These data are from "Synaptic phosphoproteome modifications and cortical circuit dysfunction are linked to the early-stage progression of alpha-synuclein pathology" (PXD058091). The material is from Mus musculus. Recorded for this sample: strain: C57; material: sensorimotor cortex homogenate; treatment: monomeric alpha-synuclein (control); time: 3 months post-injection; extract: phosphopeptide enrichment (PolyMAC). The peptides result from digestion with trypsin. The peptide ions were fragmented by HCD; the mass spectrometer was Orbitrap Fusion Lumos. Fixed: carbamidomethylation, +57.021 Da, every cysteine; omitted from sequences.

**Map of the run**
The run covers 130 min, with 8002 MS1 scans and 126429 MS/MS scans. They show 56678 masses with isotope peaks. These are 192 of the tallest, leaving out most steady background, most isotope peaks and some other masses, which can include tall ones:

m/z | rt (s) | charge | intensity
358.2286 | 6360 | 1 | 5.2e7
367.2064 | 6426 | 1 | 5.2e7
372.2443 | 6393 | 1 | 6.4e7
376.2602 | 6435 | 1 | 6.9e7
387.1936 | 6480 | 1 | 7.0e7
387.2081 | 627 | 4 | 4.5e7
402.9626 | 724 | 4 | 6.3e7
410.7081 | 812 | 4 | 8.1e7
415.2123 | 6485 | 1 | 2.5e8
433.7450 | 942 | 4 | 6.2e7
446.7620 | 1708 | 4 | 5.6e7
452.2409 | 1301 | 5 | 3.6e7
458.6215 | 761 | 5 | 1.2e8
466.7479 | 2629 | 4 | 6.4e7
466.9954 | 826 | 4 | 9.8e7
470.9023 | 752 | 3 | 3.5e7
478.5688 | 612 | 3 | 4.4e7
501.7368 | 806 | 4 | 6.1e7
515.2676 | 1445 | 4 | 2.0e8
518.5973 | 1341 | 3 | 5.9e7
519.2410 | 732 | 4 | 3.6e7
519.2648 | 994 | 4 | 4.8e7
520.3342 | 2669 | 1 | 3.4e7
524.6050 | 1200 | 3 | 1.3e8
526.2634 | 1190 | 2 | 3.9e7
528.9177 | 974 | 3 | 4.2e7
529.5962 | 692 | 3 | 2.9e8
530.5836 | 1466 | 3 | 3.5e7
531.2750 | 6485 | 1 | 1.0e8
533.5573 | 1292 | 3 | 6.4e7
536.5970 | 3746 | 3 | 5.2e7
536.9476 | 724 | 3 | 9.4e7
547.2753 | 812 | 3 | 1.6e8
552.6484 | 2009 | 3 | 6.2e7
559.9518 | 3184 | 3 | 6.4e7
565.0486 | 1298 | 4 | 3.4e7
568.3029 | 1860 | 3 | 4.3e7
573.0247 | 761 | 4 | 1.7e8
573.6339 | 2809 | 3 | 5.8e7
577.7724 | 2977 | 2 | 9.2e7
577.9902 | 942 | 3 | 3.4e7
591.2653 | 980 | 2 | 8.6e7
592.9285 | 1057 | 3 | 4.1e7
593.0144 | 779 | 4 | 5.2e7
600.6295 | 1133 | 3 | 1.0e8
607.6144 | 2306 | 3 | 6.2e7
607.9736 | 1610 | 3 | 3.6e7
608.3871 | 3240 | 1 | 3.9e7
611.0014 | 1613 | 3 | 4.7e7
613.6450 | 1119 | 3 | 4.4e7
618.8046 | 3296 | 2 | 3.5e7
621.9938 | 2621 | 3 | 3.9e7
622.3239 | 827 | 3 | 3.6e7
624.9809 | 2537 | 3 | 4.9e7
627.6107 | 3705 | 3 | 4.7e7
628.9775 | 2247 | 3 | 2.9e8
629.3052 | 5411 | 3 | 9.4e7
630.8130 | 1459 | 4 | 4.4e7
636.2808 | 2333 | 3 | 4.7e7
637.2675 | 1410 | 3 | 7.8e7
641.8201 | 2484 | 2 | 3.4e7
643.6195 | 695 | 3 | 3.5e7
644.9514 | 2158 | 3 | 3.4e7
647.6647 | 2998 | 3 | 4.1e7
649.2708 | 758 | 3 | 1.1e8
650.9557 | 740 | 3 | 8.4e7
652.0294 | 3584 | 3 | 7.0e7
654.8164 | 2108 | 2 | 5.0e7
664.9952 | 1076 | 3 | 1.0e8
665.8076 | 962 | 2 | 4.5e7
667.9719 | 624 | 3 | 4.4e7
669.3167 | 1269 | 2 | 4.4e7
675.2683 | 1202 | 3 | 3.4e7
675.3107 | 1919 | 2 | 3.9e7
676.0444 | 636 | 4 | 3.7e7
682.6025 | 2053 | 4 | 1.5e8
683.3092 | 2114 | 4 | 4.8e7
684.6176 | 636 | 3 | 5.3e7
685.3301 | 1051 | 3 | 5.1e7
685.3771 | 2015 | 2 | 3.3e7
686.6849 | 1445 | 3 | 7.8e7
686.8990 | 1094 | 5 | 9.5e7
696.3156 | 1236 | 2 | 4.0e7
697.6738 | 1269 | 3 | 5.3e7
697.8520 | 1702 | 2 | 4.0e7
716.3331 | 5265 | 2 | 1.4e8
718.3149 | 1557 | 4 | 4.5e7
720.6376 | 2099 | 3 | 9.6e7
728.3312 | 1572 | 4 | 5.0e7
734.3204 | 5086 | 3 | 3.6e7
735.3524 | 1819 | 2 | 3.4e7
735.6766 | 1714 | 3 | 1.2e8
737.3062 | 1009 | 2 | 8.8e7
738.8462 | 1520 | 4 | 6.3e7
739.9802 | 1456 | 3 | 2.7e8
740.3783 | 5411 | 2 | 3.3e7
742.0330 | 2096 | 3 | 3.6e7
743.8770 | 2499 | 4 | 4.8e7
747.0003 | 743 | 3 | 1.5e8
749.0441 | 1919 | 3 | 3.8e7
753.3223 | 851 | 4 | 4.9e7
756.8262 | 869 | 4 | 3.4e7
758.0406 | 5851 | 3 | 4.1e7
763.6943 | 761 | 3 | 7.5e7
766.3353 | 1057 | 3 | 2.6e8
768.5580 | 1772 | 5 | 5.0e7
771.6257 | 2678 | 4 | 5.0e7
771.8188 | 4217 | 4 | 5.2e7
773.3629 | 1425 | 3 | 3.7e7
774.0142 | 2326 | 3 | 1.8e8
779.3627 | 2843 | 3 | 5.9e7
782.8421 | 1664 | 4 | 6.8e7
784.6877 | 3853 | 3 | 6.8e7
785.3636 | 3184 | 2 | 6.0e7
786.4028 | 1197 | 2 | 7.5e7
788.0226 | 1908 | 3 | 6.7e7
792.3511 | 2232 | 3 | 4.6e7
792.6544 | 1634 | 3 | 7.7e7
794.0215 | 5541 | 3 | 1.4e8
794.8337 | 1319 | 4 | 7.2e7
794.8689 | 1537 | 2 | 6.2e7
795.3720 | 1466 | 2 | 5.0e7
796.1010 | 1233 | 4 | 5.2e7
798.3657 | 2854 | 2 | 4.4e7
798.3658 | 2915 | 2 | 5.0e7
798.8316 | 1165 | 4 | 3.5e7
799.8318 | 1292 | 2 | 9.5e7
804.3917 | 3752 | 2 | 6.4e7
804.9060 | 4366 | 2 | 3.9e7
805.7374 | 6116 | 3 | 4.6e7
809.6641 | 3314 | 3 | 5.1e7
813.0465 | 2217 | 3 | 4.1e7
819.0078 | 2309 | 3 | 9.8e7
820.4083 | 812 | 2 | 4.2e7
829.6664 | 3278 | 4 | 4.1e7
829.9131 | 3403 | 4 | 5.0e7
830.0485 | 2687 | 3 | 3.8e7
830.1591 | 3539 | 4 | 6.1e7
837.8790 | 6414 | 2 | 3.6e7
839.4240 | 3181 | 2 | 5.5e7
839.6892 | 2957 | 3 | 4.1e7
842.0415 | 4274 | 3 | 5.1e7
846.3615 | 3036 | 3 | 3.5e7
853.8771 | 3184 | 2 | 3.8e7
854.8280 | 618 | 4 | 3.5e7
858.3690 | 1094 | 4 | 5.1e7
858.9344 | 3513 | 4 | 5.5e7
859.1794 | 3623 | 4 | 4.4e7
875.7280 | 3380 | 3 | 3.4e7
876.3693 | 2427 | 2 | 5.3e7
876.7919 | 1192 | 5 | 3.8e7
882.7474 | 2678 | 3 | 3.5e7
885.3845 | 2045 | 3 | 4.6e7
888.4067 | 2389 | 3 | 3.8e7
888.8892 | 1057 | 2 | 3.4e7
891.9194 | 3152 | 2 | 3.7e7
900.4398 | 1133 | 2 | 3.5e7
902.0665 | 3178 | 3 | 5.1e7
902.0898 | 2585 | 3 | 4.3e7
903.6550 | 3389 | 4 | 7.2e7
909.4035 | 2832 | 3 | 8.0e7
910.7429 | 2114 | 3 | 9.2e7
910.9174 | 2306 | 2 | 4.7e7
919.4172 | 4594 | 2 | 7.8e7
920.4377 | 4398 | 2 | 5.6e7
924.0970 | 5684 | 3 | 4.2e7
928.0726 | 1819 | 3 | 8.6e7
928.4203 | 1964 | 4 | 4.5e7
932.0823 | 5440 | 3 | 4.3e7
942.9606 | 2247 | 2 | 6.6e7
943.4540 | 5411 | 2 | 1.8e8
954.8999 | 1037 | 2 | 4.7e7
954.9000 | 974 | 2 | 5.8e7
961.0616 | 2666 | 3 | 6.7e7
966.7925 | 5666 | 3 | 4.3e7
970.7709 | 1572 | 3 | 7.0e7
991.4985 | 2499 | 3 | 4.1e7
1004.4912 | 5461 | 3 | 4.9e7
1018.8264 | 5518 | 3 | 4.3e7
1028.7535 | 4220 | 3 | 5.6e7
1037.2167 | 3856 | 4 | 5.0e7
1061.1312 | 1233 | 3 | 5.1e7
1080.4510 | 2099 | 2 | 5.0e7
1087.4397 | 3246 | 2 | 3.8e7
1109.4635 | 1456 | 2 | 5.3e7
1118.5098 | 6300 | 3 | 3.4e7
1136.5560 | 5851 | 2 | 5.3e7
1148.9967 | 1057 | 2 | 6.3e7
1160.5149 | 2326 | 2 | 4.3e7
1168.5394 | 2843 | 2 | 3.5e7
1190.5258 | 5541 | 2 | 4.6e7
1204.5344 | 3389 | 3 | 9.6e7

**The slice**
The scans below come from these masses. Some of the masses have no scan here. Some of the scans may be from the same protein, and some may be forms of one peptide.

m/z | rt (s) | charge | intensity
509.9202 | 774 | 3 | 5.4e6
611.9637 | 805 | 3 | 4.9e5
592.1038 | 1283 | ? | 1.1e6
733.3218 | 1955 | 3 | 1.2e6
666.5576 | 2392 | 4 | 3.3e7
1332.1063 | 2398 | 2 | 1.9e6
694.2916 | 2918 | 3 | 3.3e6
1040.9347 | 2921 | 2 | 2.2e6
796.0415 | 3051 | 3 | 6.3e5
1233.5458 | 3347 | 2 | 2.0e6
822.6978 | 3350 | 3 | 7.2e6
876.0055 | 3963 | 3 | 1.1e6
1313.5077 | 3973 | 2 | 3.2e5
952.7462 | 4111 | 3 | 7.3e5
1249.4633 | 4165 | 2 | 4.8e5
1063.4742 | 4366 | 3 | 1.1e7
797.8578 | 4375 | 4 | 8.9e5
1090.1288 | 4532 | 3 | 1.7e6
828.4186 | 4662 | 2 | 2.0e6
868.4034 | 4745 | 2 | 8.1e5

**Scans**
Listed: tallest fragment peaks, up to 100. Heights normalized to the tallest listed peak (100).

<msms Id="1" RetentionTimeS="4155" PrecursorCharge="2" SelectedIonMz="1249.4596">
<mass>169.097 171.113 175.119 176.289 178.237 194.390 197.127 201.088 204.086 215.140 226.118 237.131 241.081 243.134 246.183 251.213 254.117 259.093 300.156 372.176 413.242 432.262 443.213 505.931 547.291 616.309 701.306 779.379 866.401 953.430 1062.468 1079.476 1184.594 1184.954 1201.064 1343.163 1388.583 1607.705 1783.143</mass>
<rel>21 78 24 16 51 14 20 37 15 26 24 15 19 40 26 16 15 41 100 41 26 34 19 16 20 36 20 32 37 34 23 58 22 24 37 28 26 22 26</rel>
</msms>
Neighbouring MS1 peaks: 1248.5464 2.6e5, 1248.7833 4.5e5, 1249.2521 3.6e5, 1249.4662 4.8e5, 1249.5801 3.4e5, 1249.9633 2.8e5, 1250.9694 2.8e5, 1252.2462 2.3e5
Peak labels: 300.156 -> b3 | 171.113 -> b2 | 372.176 -> ELE internal | 866.401 -> y7-H3PO4 | 616.309 -> y5-H3PO4 | 953.430 -> y8-H3PO4 | 432.262 -> y3 | 779.379 -> y6-H3PO4 | 413.242 -> b4 | 246.183 -> y2 | 547.291 -> y4 | 443.213 -> AELE internal
What it could be:
1) VAELEEEQS[Phospho]QGS[Phospho]SSYS[Phospho]DWVK - low, 50%
2) VAELEEEQS[Phospho]QGSS[Phospho]SYS[Phospho]DWVK - very low, 25%
3) VAELEEEQSQGS[Phospho]S[Phospho]SYS[Phospho]DWVK - very low, 10%
4) VAELEEEQS[Phospho]QGSSS[Phospho]YS[Phospho]DWVK - very low, 5%
These differ only in where the modification sits.

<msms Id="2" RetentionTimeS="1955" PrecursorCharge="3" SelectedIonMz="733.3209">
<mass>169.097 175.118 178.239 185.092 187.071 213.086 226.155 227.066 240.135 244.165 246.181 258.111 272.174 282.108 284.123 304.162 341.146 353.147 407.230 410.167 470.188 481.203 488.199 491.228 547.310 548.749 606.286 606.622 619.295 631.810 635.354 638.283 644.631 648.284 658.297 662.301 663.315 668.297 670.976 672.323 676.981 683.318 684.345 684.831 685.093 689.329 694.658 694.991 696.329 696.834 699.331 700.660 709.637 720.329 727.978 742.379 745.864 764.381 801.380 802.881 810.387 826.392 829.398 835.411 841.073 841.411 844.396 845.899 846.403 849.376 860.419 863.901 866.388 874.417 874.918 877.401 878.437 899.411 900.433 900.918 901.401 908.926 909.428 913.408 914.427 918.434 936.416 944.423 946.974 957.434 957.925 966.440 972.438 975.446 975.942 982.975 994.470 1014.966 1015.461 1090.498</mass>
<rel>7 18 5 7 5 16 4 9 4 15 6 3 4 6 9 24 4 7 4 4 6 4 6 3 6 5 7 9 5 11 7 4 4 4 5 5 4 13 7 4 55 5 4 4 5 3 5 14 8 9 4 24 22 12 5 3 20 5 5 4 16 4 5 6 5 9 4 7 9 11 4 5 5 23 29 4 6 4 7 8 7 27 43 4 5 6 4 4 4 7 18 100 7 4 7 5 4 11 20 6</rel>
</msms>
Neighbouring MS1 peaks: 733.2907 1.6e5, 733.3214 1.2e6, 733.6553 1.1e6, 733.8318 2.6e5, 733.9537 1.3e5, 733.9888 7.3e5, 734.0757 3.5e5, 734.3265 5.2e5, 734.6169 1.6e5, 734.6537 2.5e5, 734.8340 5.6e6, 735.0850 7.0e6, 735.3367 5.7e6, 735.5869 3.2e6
Peak labels: 966.440 -> y16-H3PO4++ | 909.428 -> y15-H3PO4++ isotope | 874.918 -> y14++ isotope | 908.926 -> y15-H3PO4++ | 700.660 -> precursor-H3PO4+++ | 304.162 -> y2 | 874.417 -> y14++ | 709.637 -> y17+++ | 745.864 -> y11++ | 1015.461 -> y17-H3PO4++ isotope | 957.925 -> y15++ | 175.118 -> y1 | 810.387 -> y12++ | 720.329 -> y5 | 1014.966 -> y17-H3PO4++ | 849.376 -> y6 | 631.810 -> y9++ | 696.834 -> y10++ isotope | 846.403 -> y13++ isotope | 284.123 -> b3 | 696.329 -> y10++ | 353.147 -> b4-H3PO4 | 169.097 -> b2 | 845.899 -> y13++ | 801.380 -> y12-H2O++ | 481.203 -> b6-H3PO4 | 410.167 -> b5-H3PO4 | 994.470 -> b10-H3PO4 | 258.111 -> GAE internal
What it could be:
1) APDS[Phospho]GAEVEREKETWEER - very high, 99%

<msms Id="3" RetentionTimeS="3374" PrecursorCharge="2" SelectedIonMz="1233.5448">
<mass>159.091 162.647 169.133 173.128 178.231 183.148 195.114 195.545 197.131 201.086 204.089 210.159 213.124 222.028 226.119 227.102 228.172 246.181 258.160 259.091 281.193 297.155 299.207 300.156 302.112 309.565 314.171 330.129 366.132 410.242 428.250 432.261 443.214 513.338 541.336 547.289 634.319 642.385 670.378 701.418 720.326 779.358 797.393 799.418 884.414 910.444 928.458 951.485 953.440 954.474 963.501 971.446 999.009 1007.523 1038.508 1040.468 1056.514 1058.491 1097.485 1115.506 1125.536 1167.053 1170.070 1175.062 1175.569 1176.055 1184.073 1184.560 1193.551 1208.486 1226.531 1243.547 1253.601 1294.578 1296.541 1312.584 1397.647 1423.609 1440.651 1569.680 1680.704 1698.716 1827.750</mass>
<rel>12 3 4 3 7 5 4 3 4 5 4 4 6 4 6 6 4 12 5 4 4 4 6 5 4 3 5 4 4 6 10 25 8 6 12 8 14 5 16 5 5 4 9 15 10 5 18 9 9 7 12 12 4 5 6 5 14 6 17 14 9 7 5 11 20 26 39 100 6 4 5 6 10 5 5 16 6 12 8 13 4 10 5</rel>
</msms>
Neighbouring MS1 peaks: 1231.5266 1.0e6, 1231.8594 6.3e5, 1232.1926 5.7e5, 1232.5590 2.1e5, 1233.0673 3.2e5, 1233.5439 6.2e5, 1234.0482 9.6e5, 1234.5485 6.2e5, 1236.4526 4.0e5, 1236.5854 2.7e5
Peak labels: 1184.560 -> precursor-H3PO4++ | 432.261 -> y3 | 928.458 -> b8 | 1097.485 -> y10-H2O | 1312.584 -> y12-H3PO4 | 670.378 -> b6 | 799.418 -> b7 | 1056.514 -> b9 | 634.319 -> y5 | 1115.506 -> y10 | 1569.680 -> y14-H3PO4 | 541.336 -> b5 | 159.091 -> immonium W | 971.446 -> y8 | 246.181 -> y2 | 1698.716 -> y15-H3PO4 | 884.414 -> y7 | 428.250 -> b4 | 1253.601 -> b11-H3PO4 | 1125.536 -> b10-H3PO4 | 797.393 -> y6 | 953.440 -> y8-H2O | 443.214 -> AELE internal | 547.289 -> y4 | 1440.651 -> y13-H3PO4 | 1058.491 -> y9 | 1243.547 -> y11 | 1397.647 -> b13-H3PO4 | 299.207 -> b3 | 410.242 -> b4-H2O | 1038.508 -> b9-H2O | 513.338 -> a5 | 1827.750 -> y16-H3PO4 | 642.385 -> a6 | 201.086 -> AE internal | 1226.531 -> y11-NH3 | 1040.468 -> y9-H2O | 300.156 -> VAE internal | 910.444 -> b8-H2O | 314.171 -> AEL internal | 210.159 -> b2-H2O | 779.358 -> y6-H2O | 281.193 -> b3-H2O | 366.132 -> YSD internal | 259.091 -> EE internal | 302.112 -> DW internal | 228.172 -> b2
What it could be:
1) KVAELEEEQS[Phospho]QGSSSYSDWVK - very high, 99%

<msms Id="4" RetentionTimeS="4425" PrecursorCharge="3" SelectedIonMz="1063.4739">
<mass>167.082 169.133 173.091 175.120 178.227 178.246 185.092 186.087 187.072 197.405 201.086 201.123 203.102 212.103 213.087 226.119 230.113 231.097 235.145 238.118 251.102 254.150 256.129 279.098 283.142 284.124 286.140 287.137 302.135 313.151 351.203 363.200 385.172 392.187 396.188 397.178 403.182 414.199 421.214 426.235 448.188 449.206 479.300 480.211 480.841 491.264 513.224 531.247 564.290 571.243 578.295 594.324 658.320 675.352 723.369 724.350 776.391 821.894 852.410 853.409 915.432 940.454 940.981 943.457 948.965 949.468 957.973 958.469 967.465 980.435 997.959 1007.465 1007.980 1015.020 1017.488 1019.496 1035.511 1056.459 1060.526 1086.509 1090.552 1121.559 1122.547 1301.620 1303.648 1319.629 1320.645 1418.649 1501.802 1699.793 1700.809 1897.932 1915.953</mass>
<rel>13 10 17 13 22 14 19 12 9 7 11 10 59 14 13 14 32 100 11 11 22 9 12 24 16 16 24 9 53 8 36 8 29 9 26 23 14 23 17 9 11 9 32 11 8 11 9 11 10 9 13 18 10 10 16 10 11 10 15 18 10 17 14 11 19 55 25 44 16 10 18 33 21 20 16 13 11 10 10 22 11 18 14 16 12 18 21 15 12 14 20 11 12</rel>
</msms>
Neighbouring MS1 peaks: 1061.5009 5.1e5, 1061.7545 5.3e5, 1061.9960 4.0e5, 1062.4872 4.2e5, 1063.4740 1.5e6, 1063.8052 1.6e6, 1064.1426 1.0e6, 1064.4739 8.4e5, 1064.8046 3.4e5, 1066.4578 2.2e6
Peak labels: 231.097 -> b2 | 203.102 -> a2 | 302.135 -> b3 | 351.203 -> y3 | 479.300 -> y4 | 230.113 -> AGT internal | 385.172 -> b4-H2O | 286.140 -> GLD internal | 414.199 -> QGLD internal | 1121.559 -> y10-H3PO4 | 594.324 -> y5 | 284.124 -> b3-H2O | 723.369 -> y6 | 852.410 -> y7 | 403.182 -> b4 | 212.103 -> AGT-H2O internal | 213.087 -> b2-H2O | 256.129 -> PSA internal | 1035.511 -> y9-NH3 | 531.247 -> b5 | 238.118 -> PSA-H2O internal | 449.206 -> GLDY internal | 513.224 -> b5-H2O | 287.137 -> TQG internal | 571.243 -> b6-NH3 | 313.151 -> PSAG internal
What it could be:
1) TEATQGLDYVPSAGTIS[Phospho]PTS[Phospho]SLEEDKGFK - very low, 30%
2) TEATQGLDYVPSAGTIS[Phospho]PTSS[Phospho]LEEDKGFK - very low, 30%
3) TEATQGLDYVPSAGTIS[Phospho]PT[Phospho]SSLEEDKGFK - very low, 5%
These differ only in where the modification sits.

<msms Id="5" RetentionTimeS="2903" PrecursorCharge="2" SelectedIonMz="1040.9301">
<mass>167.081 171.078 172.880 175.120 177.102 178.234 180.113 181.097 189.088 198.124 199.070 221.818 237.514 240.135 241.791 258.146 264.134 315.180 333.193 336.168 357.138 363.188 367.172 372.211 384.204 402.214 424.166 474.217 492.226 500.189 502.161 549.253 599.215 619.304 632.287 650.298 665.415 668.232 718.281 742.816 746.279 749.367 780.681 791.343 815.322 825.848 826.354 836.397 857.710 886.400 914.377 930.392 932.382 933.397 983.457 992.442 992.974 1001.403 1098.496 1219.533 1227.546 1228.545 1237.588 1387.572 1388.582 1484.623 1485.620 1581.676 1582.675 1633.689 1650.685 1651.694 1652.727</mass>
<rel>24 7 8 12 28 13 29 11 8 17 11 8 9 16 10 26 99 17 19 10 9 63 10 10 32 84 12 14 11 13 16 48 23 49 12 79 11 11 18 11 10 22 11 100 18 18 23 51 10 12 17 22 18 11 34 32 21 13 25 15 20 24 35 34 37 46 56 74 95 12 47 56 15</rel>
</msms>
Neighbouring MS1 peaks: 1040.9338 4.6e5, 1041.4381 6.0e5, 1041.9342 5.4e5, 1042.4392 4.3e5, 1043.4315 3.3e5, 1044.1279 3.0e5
Peak labels: 791.343 -> y14++ | 1582.675 -> y14 isotope | 402.214 -> b4-H3PO4 | 650.298 -> y6 | 1581.676 -> y14 | 363.188 -> y3 | 1485.620 -> y13 isotope | 1651.694 -> y15-H3PO4 isotope | 836.397 -> y8 | 549.253 -> y5 | 1650.685 -> y15-H3PO4 | 1484.623 -> y13 | 1388.582 -> y12 isotope | 1387.572 -> y12 | 983.457 -> y9 | 177.102 -> a2 | 258.146 -> y2-H2O | 1098.496 -> y10 | 1228.545 -> y11 isotope | 826.354 -> y15-H3PO4++ isotope | 599.215 -> PPCED internal | 749.367 -> y7 | 1227.546 -> y11 | 333.193 -> b3 | 825.848 -> y15-H3PO4++ | 315.180 -> b3-H2O | 502.161 -> PCED internal | 474.217 -> y4-H2O | 500.189 -> b4 | 632.287 -> y6-H2O | 742.816 -> y13++ | 492.226 -> y4 | 746.279 -> PPCEDF internal
What it could be:
1) GFKS[Phospho]PPCEDFSVTGESEK - very high, 99%

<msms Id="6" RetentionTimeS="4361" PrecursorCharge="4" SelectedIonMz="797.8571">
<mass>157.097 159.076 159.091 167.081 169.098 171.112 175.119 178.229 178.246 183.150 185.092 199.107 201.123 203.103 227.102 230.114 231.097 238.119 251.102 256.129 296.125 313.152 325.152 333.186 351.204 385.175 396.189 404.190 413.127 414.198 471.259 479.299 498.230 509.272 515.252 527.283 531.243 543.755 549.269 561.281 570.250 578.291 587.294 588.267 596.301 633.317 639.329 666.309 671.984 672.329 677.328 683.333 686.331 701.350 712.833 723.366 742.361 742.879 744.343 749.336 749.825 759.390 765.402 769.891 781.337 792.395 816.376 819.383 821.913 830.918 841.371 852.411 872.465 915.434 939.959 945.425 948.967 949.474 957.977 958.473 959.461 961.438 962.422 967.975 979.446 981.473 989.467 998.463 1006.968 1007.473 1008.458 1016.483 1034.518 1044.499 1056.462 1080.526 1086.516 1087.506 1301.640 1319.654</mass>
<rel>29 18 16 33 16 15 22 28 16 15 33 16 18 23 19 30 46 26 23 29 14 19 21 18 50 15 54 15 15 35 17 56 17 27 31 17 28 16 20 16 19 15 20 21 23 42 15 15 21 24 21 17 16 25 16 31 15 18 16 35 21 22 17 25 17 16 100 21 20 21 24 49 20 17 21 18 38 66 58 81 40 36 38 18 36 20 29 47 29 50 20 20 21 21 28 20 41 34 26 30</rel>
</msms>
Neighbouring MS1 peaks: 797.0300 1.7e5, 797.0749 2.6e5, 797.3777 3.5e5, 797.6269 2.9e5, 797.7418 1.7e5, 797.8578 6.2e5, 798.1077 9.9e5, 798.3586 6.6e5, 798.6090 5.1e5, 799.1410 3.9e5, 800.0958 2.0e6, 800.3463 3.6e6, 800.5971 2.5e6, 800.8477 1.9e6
Peak labels: 816.376 -> b8 | 479.299 -> y4 | 1007.473 -> y19-H3PO4++ isotope | 351.204 -> y3 | 852.411 -> y7 | 231.097 -> b2 | 962.422 -> b9-NH3 | 961.438 -> b9-H2O | 979.446 -> b9 | 414.198 -> QGLD internal | 723.366 -> y6 | 230.114 -> AGT internal | 1319.654 -> y12-H3PO4 | 1006.968 -> y19-H3PO4++ | 256.129 -> PSA internal | 531.243 -> b5 | 238.119 -> PSA-H2O internal | 701.350 -> b7 | 203.103 -> a2 | 1034.518 -> y9-H3PO4 | 588.267 -> b6 | 570.250 -> b6-H2O | 313.152 -> PSAG internal | 527.283 -> PSAGTI internal | 683.333 -> b7-H2O | 561.281 -> y10-H3PO4++ | 385.175 -> b4-H2O
What it could be:
1) TEATQGLDYVPSAGTIS[Phospho]PTSS[Phospho]LEEDKGFK - low, 45%
2) TEATQGLDYVPS[Phospho]AGTISPTSS[Phospho]LEEDKGFK - very low, 15%
3) TEATQGLDYVPSAGT[Phospho]ISPTSS[Phospho]LEEDKGFK - very low, 15%
4) TEATQGLDYVPSAGTIS[Phospho]PTS[Phospho]SLEEDKGFK - very low, 10%
These differ only in where the modification sits.

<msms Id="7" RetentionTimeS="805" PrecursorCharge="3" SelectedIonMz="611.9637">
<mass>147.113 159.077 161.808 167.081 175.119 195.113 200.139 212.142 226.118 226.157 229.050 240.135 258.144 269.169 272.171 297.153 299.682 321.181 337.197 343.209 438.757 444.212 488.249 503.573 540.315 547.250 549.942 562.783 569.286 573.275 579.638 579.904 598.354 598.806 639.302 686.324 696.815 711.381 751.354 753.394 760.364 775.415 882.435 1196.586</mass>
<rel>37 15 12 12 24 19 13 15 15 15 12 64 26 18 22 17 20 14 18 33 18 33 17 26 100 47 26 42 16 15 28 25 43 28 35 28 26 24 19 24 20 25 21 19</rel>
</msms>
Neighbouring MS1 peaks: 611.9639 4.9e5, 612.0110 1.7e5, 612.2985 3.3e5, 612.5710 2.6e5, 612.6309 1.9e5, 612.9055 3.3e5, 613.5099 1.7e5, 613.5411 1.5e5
Peak labels: 540.315 -> y5 | 147.113 -> y1 | 639.302 -> y11++ | 444.212 -> b4 | 598.806 -> b11-H3PO4++ | 549.942 -> y14+++ | 258.144 -> y2-NH3 | 775.415 -> y14-H3PO4++ | 711.381 -> y13-H3PO4++ | 760.364 -> y13++ | 751.354 -> y13-H2O++ | 1196.586 -> b11-H3PO4 | 438.757 -> y8-H3PO4++ | 297.153 -> b3-H2O | 159.077 -> a2
What it could be:
1) GEKELSSEPRT[Phospho]PPAQK - high, 85%

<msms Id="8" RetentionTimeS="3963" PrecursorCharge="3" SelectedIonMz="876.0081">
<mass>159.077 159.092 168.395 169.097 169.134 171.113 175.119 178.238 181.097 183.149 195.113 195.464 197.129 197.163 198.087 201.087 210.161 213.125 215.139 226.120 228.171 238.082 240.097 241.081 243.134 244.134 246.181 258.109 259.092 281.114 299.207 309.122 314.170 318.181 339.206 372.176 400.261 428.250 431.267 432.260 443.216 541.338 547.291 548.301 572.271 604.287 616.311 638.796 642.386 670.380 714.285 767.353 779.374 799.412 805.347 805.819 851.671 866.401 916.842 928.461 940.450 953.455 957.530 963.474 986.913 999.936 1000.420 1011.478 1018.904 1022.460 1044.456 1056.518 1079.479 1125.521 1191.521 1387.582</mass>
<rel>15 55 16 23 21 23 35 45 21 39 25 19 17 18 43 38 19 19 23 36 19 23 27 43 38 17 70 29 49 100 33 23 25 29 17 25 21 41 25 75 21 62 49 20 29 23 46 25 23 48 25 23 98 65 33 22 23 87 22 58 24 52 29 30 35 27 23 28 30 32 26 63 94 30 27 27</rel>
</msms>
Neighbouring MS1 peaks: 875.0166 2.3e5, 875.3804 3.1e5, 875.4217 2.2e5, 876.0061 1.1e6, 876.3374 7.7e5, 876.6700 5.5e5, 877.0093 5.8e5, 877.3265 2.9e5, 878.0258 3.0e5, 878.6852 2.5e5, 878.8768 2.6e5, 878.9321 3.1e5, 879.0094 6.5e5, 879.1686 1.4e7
Relative to scan 3, this peptide measures about 159.93 Da heavier. Recurring here: that scan's b5, b6, b7, b8, b9, y2, y3 and y4.
Peak labels: 779.374 -> y6-H3PO4 | 866.401 -> y7-H3PO4 | 432.260 -> y3 | 246.181 -> y2 | 799.412 -> b7 | 1056.518 -> b9 | 541.338 -> b5 | 928.461 -> b8 | 159.092 -> immonium W | 547.291 -> y4 | 670.380 -> b6 | 616.311 -> y5-H3PO4 | 428.250 -> b4 | 299.207 -> b3 | 372.176 -> ELE internal | 314.170 -> AEL internal | 714.285 -> y5 | 642.386 -> a6 | 443.216 -> AELE internal | 228.171 -> b2 | 210.161 -> b2-H2O
What it could be:
1) KVAELEEEQSQGS[Phospho]S[Phospho]SYS[Phospho]DWVK - low, 50%
2) KVAELEEEQS[Phospho]QGS[Phospho]SSYS[Phospho]DWVK - very low, 25%
3) KVAELEEEQS[Phospho]QGSS[Phospho]SYS[Phospho]DWVK - very low, 15%
These differ only in where the modification sits.

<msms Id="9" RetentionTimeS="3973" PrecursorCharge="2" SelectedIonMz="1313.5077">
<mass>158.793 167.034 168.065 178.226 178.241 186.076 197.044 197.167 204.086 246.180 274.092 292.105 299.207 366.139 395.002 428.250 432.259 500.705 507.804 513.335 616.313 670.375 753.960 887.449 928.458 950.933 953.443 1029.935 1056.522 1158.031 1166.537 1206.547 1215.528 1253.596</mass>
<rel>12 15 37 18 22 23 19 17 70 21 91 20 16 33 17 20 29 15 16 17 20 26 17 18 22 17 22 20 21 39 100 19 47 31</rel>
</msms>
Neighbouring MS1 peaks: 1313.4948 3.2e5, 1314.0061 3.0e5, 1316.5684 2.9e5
Peak labels: 1253.596 -> b11-H3PO4 | 432.259 -> y3 | 670.375 -> b6 | 953.443 -> y8-H3PO4 | 928.458 -> b8 | 1056.522 -> b9 | 246.180 -> y2 | 616.313 -> y5-H3PO4 | 428.250 -> b4 | 299.207 -> b3
What it could be:
1) KVAELEEEQS[Phospho]QGS[Phospho]SSYS[Phospho]DWVK - very low, 30%
2) KVAELEEEQS[Phospho]QGSS[Phospho]SYS[Phospho]DWVK - very low, 10%
3) KVAELEEEQSQGS[Phospho]S[Phospho]SYS[Phospho]DWVK - very low, 10%
4) KVAELEEEQS[Phospho]QGS[Phospho]SS[Phospho]YSDWVK - very low, 5%
These differ only in where the modification sits.

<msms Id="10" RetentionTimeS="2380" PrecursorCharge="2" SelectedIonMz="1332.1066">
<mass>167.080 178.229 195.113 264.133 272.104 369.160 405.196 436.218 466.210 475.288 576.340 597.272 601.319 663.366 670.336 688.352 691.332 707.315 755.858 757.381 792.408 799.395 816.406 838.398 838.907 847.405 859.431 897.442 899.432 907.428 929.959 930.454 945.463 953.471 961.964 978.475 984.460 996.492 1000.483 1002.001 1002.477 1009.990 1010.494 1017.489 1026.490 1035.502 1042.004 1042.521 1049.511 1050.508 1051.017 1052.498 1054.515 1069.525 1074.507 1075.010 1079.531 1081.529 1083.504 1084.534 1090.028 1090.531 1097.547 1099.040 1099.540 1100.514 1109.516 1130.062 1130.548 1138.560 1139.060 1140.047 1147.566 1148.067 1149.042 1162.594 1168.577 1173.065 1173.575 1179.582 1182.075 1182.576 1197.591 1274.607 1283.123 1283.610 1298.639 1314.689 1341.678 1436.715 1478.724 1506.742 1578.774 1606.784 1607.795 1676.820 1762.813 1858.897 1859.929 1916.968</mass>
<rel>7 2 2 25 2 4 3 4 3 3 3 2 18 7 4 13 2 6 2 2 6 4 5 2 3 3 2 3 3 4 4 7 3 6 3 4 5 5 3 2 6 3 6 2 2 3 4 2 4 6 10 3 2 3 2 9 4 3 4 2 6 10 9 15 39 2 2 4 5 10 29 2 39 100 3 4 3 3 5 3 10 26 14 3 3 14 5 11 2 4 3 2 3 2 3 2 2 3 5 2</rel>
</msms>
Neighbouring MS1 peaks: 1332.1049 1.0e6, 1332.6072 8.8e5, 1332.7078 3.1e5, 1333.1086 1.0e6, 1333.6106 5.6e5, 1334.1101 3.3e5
Peak labels: 1148.067 -> y22++ isotope | 1099.540 -> y21++ isotope | 1147.566 -> y22++ | 1139.060 -> y22-NH3++ | 1182.576 -> y23-H3PO4++ isotope | 601.319 -> y5 | 1099.040 -> y21++ | 1197.591 -> y10 | 688.352 -> y6 | 1090.531 -> y21-NH3++ | 1182.075 -> y23-H3PO4++ | 1138.560 -> y22-H2O++ | 1051.017 -> y20++ isotope | 930.454 -> y17++ isotope | 1050.508 -> y20++ | 1090.028 -> y21-H2O++ | 953.471 -> y8 | 707.315 -> b8-H3PO4 | 1298.639 -> y11 | 816.406 -> y7 | 1042.004 -> y20-NH3++ | 436.218 -> PPPSG internal | 929.959 -> y17++ | 670.336 -> y6-H2O | 1083.504 -> y9-NH3 | 369.160 -> b4-H3PO4 | 1283.123 -> precursor-H3PO4++ | 1858.897 -> y17 | 466.210 -> b5-H3PO4 | 405.196 -> y3 | 1179.582 -> y10-H2O | 272.104 -> b3-H3PO4 | 1506.742 -> y13
What it could be:
1) MAS[Phospho]PPPSGPPSAAHTPFHQSPVEEK - very high, 99%

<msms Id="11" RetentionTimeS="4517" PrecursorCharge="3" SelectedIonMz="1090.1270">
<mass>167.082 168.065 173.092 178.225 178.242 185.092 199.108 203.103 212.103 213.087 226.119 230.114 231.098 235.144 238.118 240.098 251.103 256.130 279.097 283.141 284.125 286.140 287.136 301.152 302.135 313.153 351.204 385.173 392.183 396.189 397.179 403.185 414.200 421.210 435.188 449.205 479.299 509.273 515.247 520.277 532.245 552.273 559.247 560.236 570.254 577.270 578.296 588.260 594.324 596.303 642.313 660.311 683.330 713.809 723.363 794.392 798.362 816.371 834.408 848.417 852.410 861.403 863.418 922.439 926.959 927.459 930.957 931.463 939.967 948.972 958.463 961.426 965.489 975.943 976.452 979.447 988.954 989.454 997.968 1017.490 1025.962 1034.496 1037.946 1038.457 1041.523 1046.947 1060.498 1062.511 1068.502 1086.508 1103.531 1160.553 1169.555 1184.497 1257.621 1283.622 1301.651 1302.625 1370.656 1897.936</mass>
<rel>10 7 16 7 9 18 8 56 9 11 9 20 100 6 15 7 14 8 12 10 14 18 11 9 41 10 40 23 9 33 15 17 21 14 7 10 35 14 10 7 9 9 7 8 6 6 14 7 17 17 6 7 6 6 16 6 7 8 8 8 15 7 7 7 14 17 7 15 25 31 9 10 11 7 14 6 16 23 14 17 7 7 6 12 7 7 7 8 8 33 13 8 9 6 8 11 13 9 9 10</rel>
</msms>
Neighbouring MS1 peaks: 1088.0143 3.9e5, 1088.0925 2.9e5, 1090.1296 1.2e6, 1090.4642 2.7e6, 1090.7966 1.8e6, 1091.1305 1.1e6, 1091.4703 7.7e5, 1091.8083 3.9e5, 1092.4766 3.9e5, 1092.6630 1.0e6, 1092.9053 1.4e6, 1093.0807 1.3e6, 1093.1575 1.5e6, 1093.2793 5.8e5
Peak labels: 231.098 -> b2 | 203.103 -> a2 | 302.135 -> b3 | 351.204 -> y3 | 479.299 -> y4 | 385.173 -> b4-H2O | 414.200 -> QGLD internal | 230.114 -> AGT internal | 286.140 -> GLD internal | 594.324 -> y5 | 403.185 -> b4 | 723.363 -> y6 | 852.410 -> y7 | 238.118 -> PSA-H2O internal | 284.125 -> b3-H2O | 213.087 -> b2-H2O | 287.136 -> TQG internal | 965.489 -> y8 | 961.426 -> b9-H2O | 313.153 -> PSAG internal | 283.141 -> ATQ-H2O internal | 449.205 -> GLDY internal | 212.103 -> AGT-H2O internal | 301.152 -> ATQ internal | 392.183 -> LDY internal | 816.371 -> b8 | 256.130 -> PSA internal | 834.408 -> y7-H2O | 798.362 -> b8-H2O | 1060.498 -> b10-H2O | 588.260 -> b6 | 1046.947 -> y19-H3PO4++ | 570.254 -> b6-H2O | 683.330 -> b7-H2O | 979.447 -> b9
What it could be:
1) TEATQGLDYVPSAGTIS[Phospho]PT[Phospho]S[Phospho]SLEEDKGFK - very low, 10%
2) TEATQGLDYVPS[Phospho]AGTIS[Phospho]PTS[Phospho]SLEEDKGFK - very low, 10%
3) TEATQGLDYVPS[Phospho]AGT[Phospho]IS[Phospho]PTSSLEEDKGFK - very low, 10%
4) TEATQGLDYVPSAGT[Phospho]IS[Phospho]PTS[Phospho]SLEEDKGFK - very low, 10%
These differ only in where the modification sits.

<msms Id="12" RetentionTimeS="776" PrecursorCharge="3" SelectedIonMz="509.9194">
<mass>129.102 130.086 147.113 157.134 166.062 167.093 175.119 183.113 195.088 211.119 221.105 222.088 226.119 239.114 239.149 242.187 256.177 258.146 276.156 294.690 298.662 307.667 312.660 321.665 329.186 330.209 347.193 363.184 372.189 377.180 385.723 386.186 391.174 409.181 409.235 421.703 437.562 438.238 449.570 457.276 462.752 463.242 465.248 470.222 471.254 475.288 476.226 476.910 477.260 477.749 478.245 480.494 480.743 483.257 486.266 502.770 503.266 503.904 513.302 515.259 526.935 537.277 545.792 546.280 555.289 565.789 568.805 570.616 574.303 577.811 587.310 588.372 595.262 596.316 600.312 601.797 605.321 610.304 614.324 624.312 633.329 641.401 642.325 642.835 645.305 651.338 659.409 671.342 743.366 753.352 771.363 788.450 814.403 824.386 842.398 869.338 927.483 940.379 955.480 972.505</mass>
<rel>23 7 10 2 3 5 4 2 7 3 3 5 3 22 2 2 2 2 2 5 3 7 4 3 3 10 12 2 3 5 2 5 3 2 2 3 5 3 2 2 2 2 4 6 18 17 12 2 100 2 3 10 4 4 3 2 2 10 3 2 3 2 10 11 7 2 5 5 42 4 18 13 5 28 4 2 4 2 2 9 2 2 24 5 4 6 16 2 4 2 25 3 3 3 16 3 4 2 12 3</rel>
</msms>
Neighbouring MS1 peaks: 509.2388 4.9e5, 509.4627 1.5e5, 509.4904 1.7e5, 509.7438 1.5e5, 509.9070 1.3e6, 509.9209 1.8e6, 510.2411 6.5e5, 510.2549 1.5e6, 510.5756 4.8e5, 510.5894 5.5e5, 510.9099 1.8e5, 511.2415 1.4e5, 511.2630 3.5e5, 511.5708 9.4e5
Peak labels: 477.260 -> precursor-H3PO4+++ | 771.363 -> b7-H3PO4 | 642.325 -> b6-H3PO4 | 129.102 -> y1-H2O | 475.288 -> y4 | 659.409 -> y6 | 842.398 -> b8-H3PO4 | 588.372 -> y5 | 955.480 -> b9-H3PO4 | 347.193 -> y3 | 330.209 -> y6++ | 147.113 -> y1 | 130.086 -> y1-NH3 | 555.289 -> b5-H3PO4 | 386.186 -> b7-H3PO4++ | 294.690 -> y5++ | 577.811 -> b11-H3PO4++ | 486.266 -> b4 | 329.186 -> y3-H2O | 788.450 -> y7 | 421.703 -> b8-H3PO4++ | 321.665 -> b6-H3PO4++ | 478.245 -> b9-H3PO4++ | 869.338 -> b7 | 239.149 -> b2-NH3 | 242.187 -> LK internal | 457.276 -> y4-H2O | 258.146 -> y2-H2O | 385.723 -> y7-H2O++ | 256.177 -> b2 | 641.401 -> y6-H2O | 537.277 -> y10-H3PO4++ | 940.379 -> b8 | 276.156 -> y2
What it could be:
1) VRTES[Phospho]SEALKAEK - moderate, 80%
2) VRTESS[Phospho]EALKAEK - very low, 15%
These differ only in where the modification sits.

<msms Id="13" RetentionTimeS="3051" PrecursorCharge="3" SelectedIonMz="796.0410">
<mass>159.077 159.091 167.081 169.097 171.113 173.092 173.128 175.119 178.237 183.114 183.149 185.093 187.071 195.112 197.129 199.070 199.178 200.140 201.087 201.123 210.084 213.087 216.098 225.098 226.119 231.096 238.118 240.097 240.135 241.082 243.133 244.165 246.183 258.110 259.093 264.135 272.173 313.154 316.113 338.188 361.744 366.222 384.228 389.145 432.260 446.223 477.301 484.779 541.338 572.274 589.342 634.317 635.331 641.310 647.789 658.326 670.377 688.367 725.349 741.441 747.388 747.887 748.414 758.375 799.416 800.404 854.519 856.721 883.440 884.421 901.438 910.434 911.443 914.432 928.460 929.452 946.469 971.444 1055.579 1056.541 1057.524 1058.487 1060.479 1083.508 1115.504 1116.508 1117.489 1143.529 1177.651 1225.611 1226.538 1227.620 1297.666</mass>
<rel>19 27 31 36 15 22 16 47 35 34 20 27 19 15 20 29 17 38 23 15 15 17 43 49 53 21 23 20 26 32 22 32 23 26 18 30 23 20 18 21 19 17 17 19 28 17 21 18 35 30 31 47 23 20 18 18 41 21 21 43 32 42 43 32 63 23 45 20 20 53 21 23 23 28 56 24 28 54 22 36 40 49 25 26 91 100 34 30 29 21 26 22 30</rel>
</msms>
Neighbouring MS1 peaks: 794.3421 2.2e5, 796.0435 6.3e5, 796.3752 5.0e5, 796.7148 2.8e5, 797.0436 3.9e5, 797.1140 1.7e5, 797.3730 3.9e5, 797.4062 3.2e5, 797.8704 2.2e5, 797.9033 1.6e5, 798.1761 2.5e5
Relative to scan 3, the neutral mass is about 79.97 Da lighter. The peaks in common include that scan's b8, y2, y3, y5, y7, y8, y9 and y10.
Peak labels: 1116.508 -> y10 isotope | 1115.504 -> y10 | 799.416 -> b7 | 928.460 -> b8 | 971.444 -> y8 | 884.421 -> y7 | 1058.487 -> y9 | 634.317 -> y5 | 670.377 -> b6 | 1056.541 -> b9 | 541.338 -> b5 | 572.274 -> b10++ | 432.260 -> y3 | 159.091 -> immonium W | 1226.538 -> y11-NH3 | 910.434 -> b8-H2O | 911.443 -> b8-NH3 | 246.183 -> y2 | 389.145 -> SDW internal
What it could be:
1) KVAELEEEQSQGSSSYSDWVK - very high, 99%

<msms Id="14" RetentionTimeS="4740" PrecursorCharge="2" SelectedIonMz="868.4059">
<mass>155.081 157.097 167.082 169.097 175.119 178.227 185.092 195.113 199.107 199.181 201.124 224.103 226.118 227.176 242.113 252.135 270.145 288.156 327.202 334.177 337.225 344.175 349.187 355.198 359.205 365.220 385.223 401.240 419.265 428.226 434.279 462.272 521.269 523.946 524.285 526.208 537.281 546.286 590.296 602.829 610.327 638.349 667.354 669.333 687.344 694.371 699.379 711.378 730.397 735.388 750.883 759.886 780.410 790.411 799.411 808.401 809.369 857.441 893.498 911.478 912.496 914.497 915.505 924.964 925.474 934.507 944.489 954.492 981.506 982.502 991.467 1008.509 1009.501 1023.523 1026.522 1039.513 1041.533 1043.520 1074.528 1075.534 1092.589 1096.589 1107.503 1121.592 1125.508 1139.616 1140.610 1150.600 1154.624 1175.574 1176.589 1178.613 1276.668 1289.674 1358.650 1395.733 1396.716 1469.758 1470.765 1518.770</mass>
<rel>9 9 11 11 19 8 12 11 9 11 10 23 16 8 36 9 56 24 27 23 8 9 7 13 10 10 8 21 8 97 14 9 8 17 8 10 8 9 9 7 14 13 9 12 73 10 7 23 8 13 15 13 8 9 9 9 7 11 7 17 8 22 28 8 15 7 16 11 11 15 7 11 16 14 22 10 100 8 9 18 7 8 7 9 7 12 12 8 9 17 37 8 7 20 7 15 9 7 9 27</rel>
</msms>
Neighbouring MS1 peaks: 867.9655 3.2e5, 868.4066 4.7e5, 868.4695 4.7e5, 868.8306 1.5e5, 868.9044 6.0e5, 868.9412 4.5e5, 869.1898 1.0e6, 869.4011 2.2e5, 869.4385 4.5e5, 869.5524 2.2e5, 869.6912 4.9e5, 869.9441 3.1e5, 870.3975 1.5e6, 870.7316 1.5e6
Peak labels: 428.226 -> y4-H3PO4 | 270.145 -> b3-H2O | 288.156 -> b3 | 401.240 -> b4 | 175.119 -> y1 | 526.208 -> y4 | 730.397 -> b7 | 912.496 -> b9-H3PO4 | 809.369 -> y7-H3PO4
What it could be:
1) SSLLLDTVT[Phospho]SIPSS[Phospho]R - very low, 30%
2) SSLLLDTVT[Phospho]SIPS[Phospho]SR - very low, 25%
3) SSLLLDTVTS[Phospho]IPSS[Phospho]R - very low, 15%
4) SSLLLDTVTS[Phospho]IPS[Phospho]SR - very low, 10%
These differ only in where the modification sits.

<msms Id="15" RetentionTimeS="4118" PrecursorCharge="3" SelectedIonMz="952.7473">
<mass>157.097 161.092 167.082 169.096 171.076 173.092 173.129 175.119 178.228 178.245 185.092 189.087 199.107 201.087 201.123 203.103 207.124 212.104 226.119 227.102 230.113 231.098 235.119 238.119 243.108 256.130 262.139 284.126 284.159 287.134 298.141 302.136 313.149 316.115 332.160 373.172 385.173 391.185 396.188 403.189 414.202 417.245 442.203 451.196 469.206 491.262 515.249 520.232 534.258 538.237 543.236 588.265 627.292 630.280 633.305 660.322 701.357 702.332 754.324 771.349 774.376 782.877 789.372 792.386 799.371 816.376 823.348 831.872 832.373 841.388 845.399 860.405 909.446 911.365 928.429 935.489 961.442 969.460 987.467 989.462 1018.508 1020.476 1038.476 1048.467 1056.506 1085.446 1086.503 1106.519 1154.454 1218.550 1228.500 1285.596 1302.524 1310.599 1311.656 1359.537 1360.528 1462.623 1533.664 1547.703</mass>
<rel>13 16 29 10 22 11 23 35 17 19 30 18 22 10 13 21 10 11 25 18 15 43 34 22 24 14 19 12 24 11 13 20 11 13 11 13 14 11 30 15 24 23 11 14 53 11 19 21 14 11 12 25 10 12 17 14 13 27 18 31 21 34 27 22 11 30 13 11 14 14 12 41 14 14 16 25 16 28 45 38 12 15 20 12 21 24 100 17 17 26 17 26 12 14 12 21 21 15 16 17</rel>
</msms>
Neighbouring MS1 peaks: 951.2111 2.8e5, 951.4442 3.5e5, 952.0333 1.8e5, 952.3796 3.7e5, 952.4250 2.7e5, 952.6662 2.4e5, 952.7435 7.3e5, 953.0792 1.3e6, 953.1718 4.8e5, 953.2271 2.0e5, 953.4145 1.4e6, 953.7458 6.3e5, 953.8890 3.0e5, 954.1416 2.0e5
Peak labels: 987.467 -> y9-H3PO4 | 231.098 -> b2 | 816.376 -> b8 | 702.332 -> y6-H3PO4 | 789.372 -> y7-H3PO4 | 588.265 -> b6 | 1085.446 -> y9 | 414.202 -> QGLD internal | 284.159 -> VPS internal | 238.119 -> PSA-H2O internal | 520.232 -> y4 | 203.103 -> a2 | 302.136 -> b3 | 262.139 -> y2 | 1154.454 -> y10-H3PO4 | 633.305 -> y5 | 961.442 -> b9-H2O | 403.189 -> b4 | 230.113 -> AGT internal | 256.130 -> PSA internal | 385.173 -> b4-H2O | 701.357 -> b7 | 373.172 -> y3-H2O | 284.126 -> b3-H2O | 391.185 -> y3 | 212.104 -> AGT-H2O internal | 287.134 -> TQG internal
What it could be:
1) TEATQGLDYVPSAGTIS[Phospho]PTSS[Phospho]LEEDK - moderate, 80%
2) TEATQGLDYVPSAGTIS[Phospho]PTS[Phospho]SLEEDK - very low, 10%
These differ only in where the modification sits.

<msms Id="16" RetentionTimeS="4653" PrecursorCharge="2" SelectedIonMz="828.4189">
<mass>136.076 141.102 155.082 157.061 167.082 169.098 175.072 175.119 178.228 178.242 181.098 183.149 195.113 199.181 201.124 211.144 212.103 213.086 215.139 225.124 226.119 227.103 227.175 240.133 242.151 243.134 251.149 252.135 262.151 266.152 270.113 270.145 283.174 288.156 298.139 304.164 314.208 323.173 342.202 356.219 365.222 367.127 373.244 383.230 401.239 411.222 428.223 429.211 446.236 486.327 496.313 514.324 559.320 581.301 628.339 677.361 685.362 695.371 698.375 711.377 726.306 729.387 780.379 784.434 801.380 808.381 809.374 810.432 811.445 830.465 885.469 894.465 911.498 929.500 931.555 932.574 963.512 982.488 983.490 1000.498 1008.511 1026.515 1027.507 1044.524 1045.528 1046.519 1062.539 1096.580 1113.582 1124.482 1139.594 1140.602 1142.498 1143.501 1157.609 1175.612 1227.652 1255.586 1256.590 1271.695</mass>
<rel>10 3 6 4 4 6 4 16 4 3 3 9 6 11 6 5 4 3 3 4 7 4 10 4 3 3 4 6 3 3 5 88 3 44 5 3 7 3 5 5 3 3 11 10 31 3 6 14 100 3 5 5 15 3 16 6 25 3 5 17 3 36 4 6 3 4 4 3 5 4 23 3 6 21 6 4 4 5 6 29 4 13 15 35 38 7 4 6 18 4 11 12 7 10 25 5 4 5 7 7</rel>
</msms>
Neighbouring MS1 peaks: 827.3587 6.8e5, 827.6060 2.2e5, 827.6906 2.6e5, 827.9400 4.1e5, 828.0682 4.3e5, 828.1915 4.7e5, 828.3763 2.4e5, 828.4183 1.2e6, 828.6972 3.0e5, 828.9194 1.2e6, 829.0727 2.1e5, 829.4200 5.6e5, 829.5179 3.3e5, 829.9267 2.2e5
Peak labels: 446.236 -> y4 | 270.145 -> b3-H2O | 288.156 -> b3 | 1045.528 -> y10-H3PO4 isotope | 729.387 -> y7-H3PO4 | 1044.524 -> y10-H3PO4 | 401.239 -> b4 | 1157.609 -> y11-H3PO4 | 929.500 -> y9-H3PO4 | 175.119 -> y1 | 628.339 -> y6-H3PO4 | 559.320 -> y5 | 429.211 -> y4-NH3 | 199.181 -> LL-CO internal | 373.244 -> a4 | 383.230 -> b4-H2O | 227.175 -> LL internal | 183.149 -> IP-CO internal | 1256.590 -> y11 isotope | 314.208 -> SLL internal | 201.124 -> SL internal | 428.223 -> y4-H2O | 1255.586 -> y11 | 514.324 -> b5 | 342.202 -> LLD internal | 211.144 -> IP internal | 496.313 -> b5-H2O | 157.061 -> b2-H2O | 175.072 -> b2 | 486.327 -> a5 | 262.151 -> y2
What it could be:
1) SSLLLDTVTS[Phospho]IPSSR - high, 95%

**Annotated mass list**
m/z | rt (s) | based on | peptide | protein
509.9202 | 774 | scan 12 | VRTES[Phospho]SEALKAEK (site uncertain) | Map1a
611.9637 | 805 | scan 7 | GEKELSSEPRT[Phospho]PPAQK | Map1a
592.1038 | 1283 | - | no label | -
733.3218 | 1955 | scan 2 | APDS[Phospho]GAEVEREKETWEER | Map1a
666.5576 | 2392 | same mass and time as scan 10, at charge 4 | MAS[Phospho]PPPSGPPSAAHTPFHQSPVEEK | Map1a
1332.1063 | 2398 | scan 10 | MAS[Phospho]PPPSGPPSAAHTPFHQSPVEEK | Map1a
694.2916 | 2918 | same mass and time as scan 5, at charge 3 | GFKS[Phospho]PPCEDFSVTGESEK | Map1a
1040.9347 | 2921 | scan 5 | GFKS[Phospho]PPCEDFSVTGESEK | Map1a
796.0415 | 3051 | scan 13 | KVAELEEEQSQGSSSYSDWVK | Map1a
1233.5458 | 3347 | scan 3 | KVAELEEEQS[Phospho]QGSSSYSDWVK | Map1a
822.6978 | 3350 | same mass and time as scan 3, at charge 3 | KVAELEEEQS[Phospho]QGSSSYSDWVK | Map1a
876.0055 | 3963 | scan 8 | KVAELEEEQSQGS[Phospho]S[Phospho]SYS[Phospho]DWVK (site uncertain) | Map1a
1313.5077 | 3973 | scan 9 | KVAELEEEQS[Phospho]QGS[Phospho]SSYS[Phospho]DWVK (only a guess) | Map1a, if the peptide is right
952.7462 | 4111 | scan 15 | TEATQGLDYVPSAGTIS[Phospho]PTSS[Phospho]LEEDK (site uncertain) | Map1a
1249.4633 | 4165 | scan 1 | VAELEEEQS[Phospho]QGS[Phospho]SSYS[Phospho]DWVK (site uncertain) | Map1a
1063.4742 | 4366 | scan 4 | TEATQGLDYVPSAGTIS[Phospho]PTS[Phospho]SLEEDKGFK (only a guess) | Map1a, if the peptide is right
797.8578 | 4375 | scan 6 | TEATQGLDYVPSAGTIS[Phospho]PTSS[Phospho]LEEDKGFK (site uncertain) | Map1a
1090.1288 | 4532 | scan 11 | TEATQGLDYVPSAGTIS[Phospho]PT[Phospho]S[Phospho]SLEEDKGFK (only a guess) | Map1a, if the peptide is right
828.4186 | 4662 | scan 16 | SSLLLDTVTS[Phospho]IPSSR | Map1a
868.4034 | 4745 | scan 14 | SSLLLDTVT[Phospho]SIPSS[Phospho]R (site uncertain) | Map1a

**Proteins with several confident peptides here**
- Scans 1, 2, 3, 5, 6, 7, 8, 10, 12, 13, 14, 15 and 16: 10 peptides of Microtubule-associated protein 1A (Map1a, Q9QYR6). These scans cover residues 105-125, 380-392, 494-509, 608-625, 864-922 and 989-1013 of its 2776 residues. Scans 4, 9 and 11 may belong here too.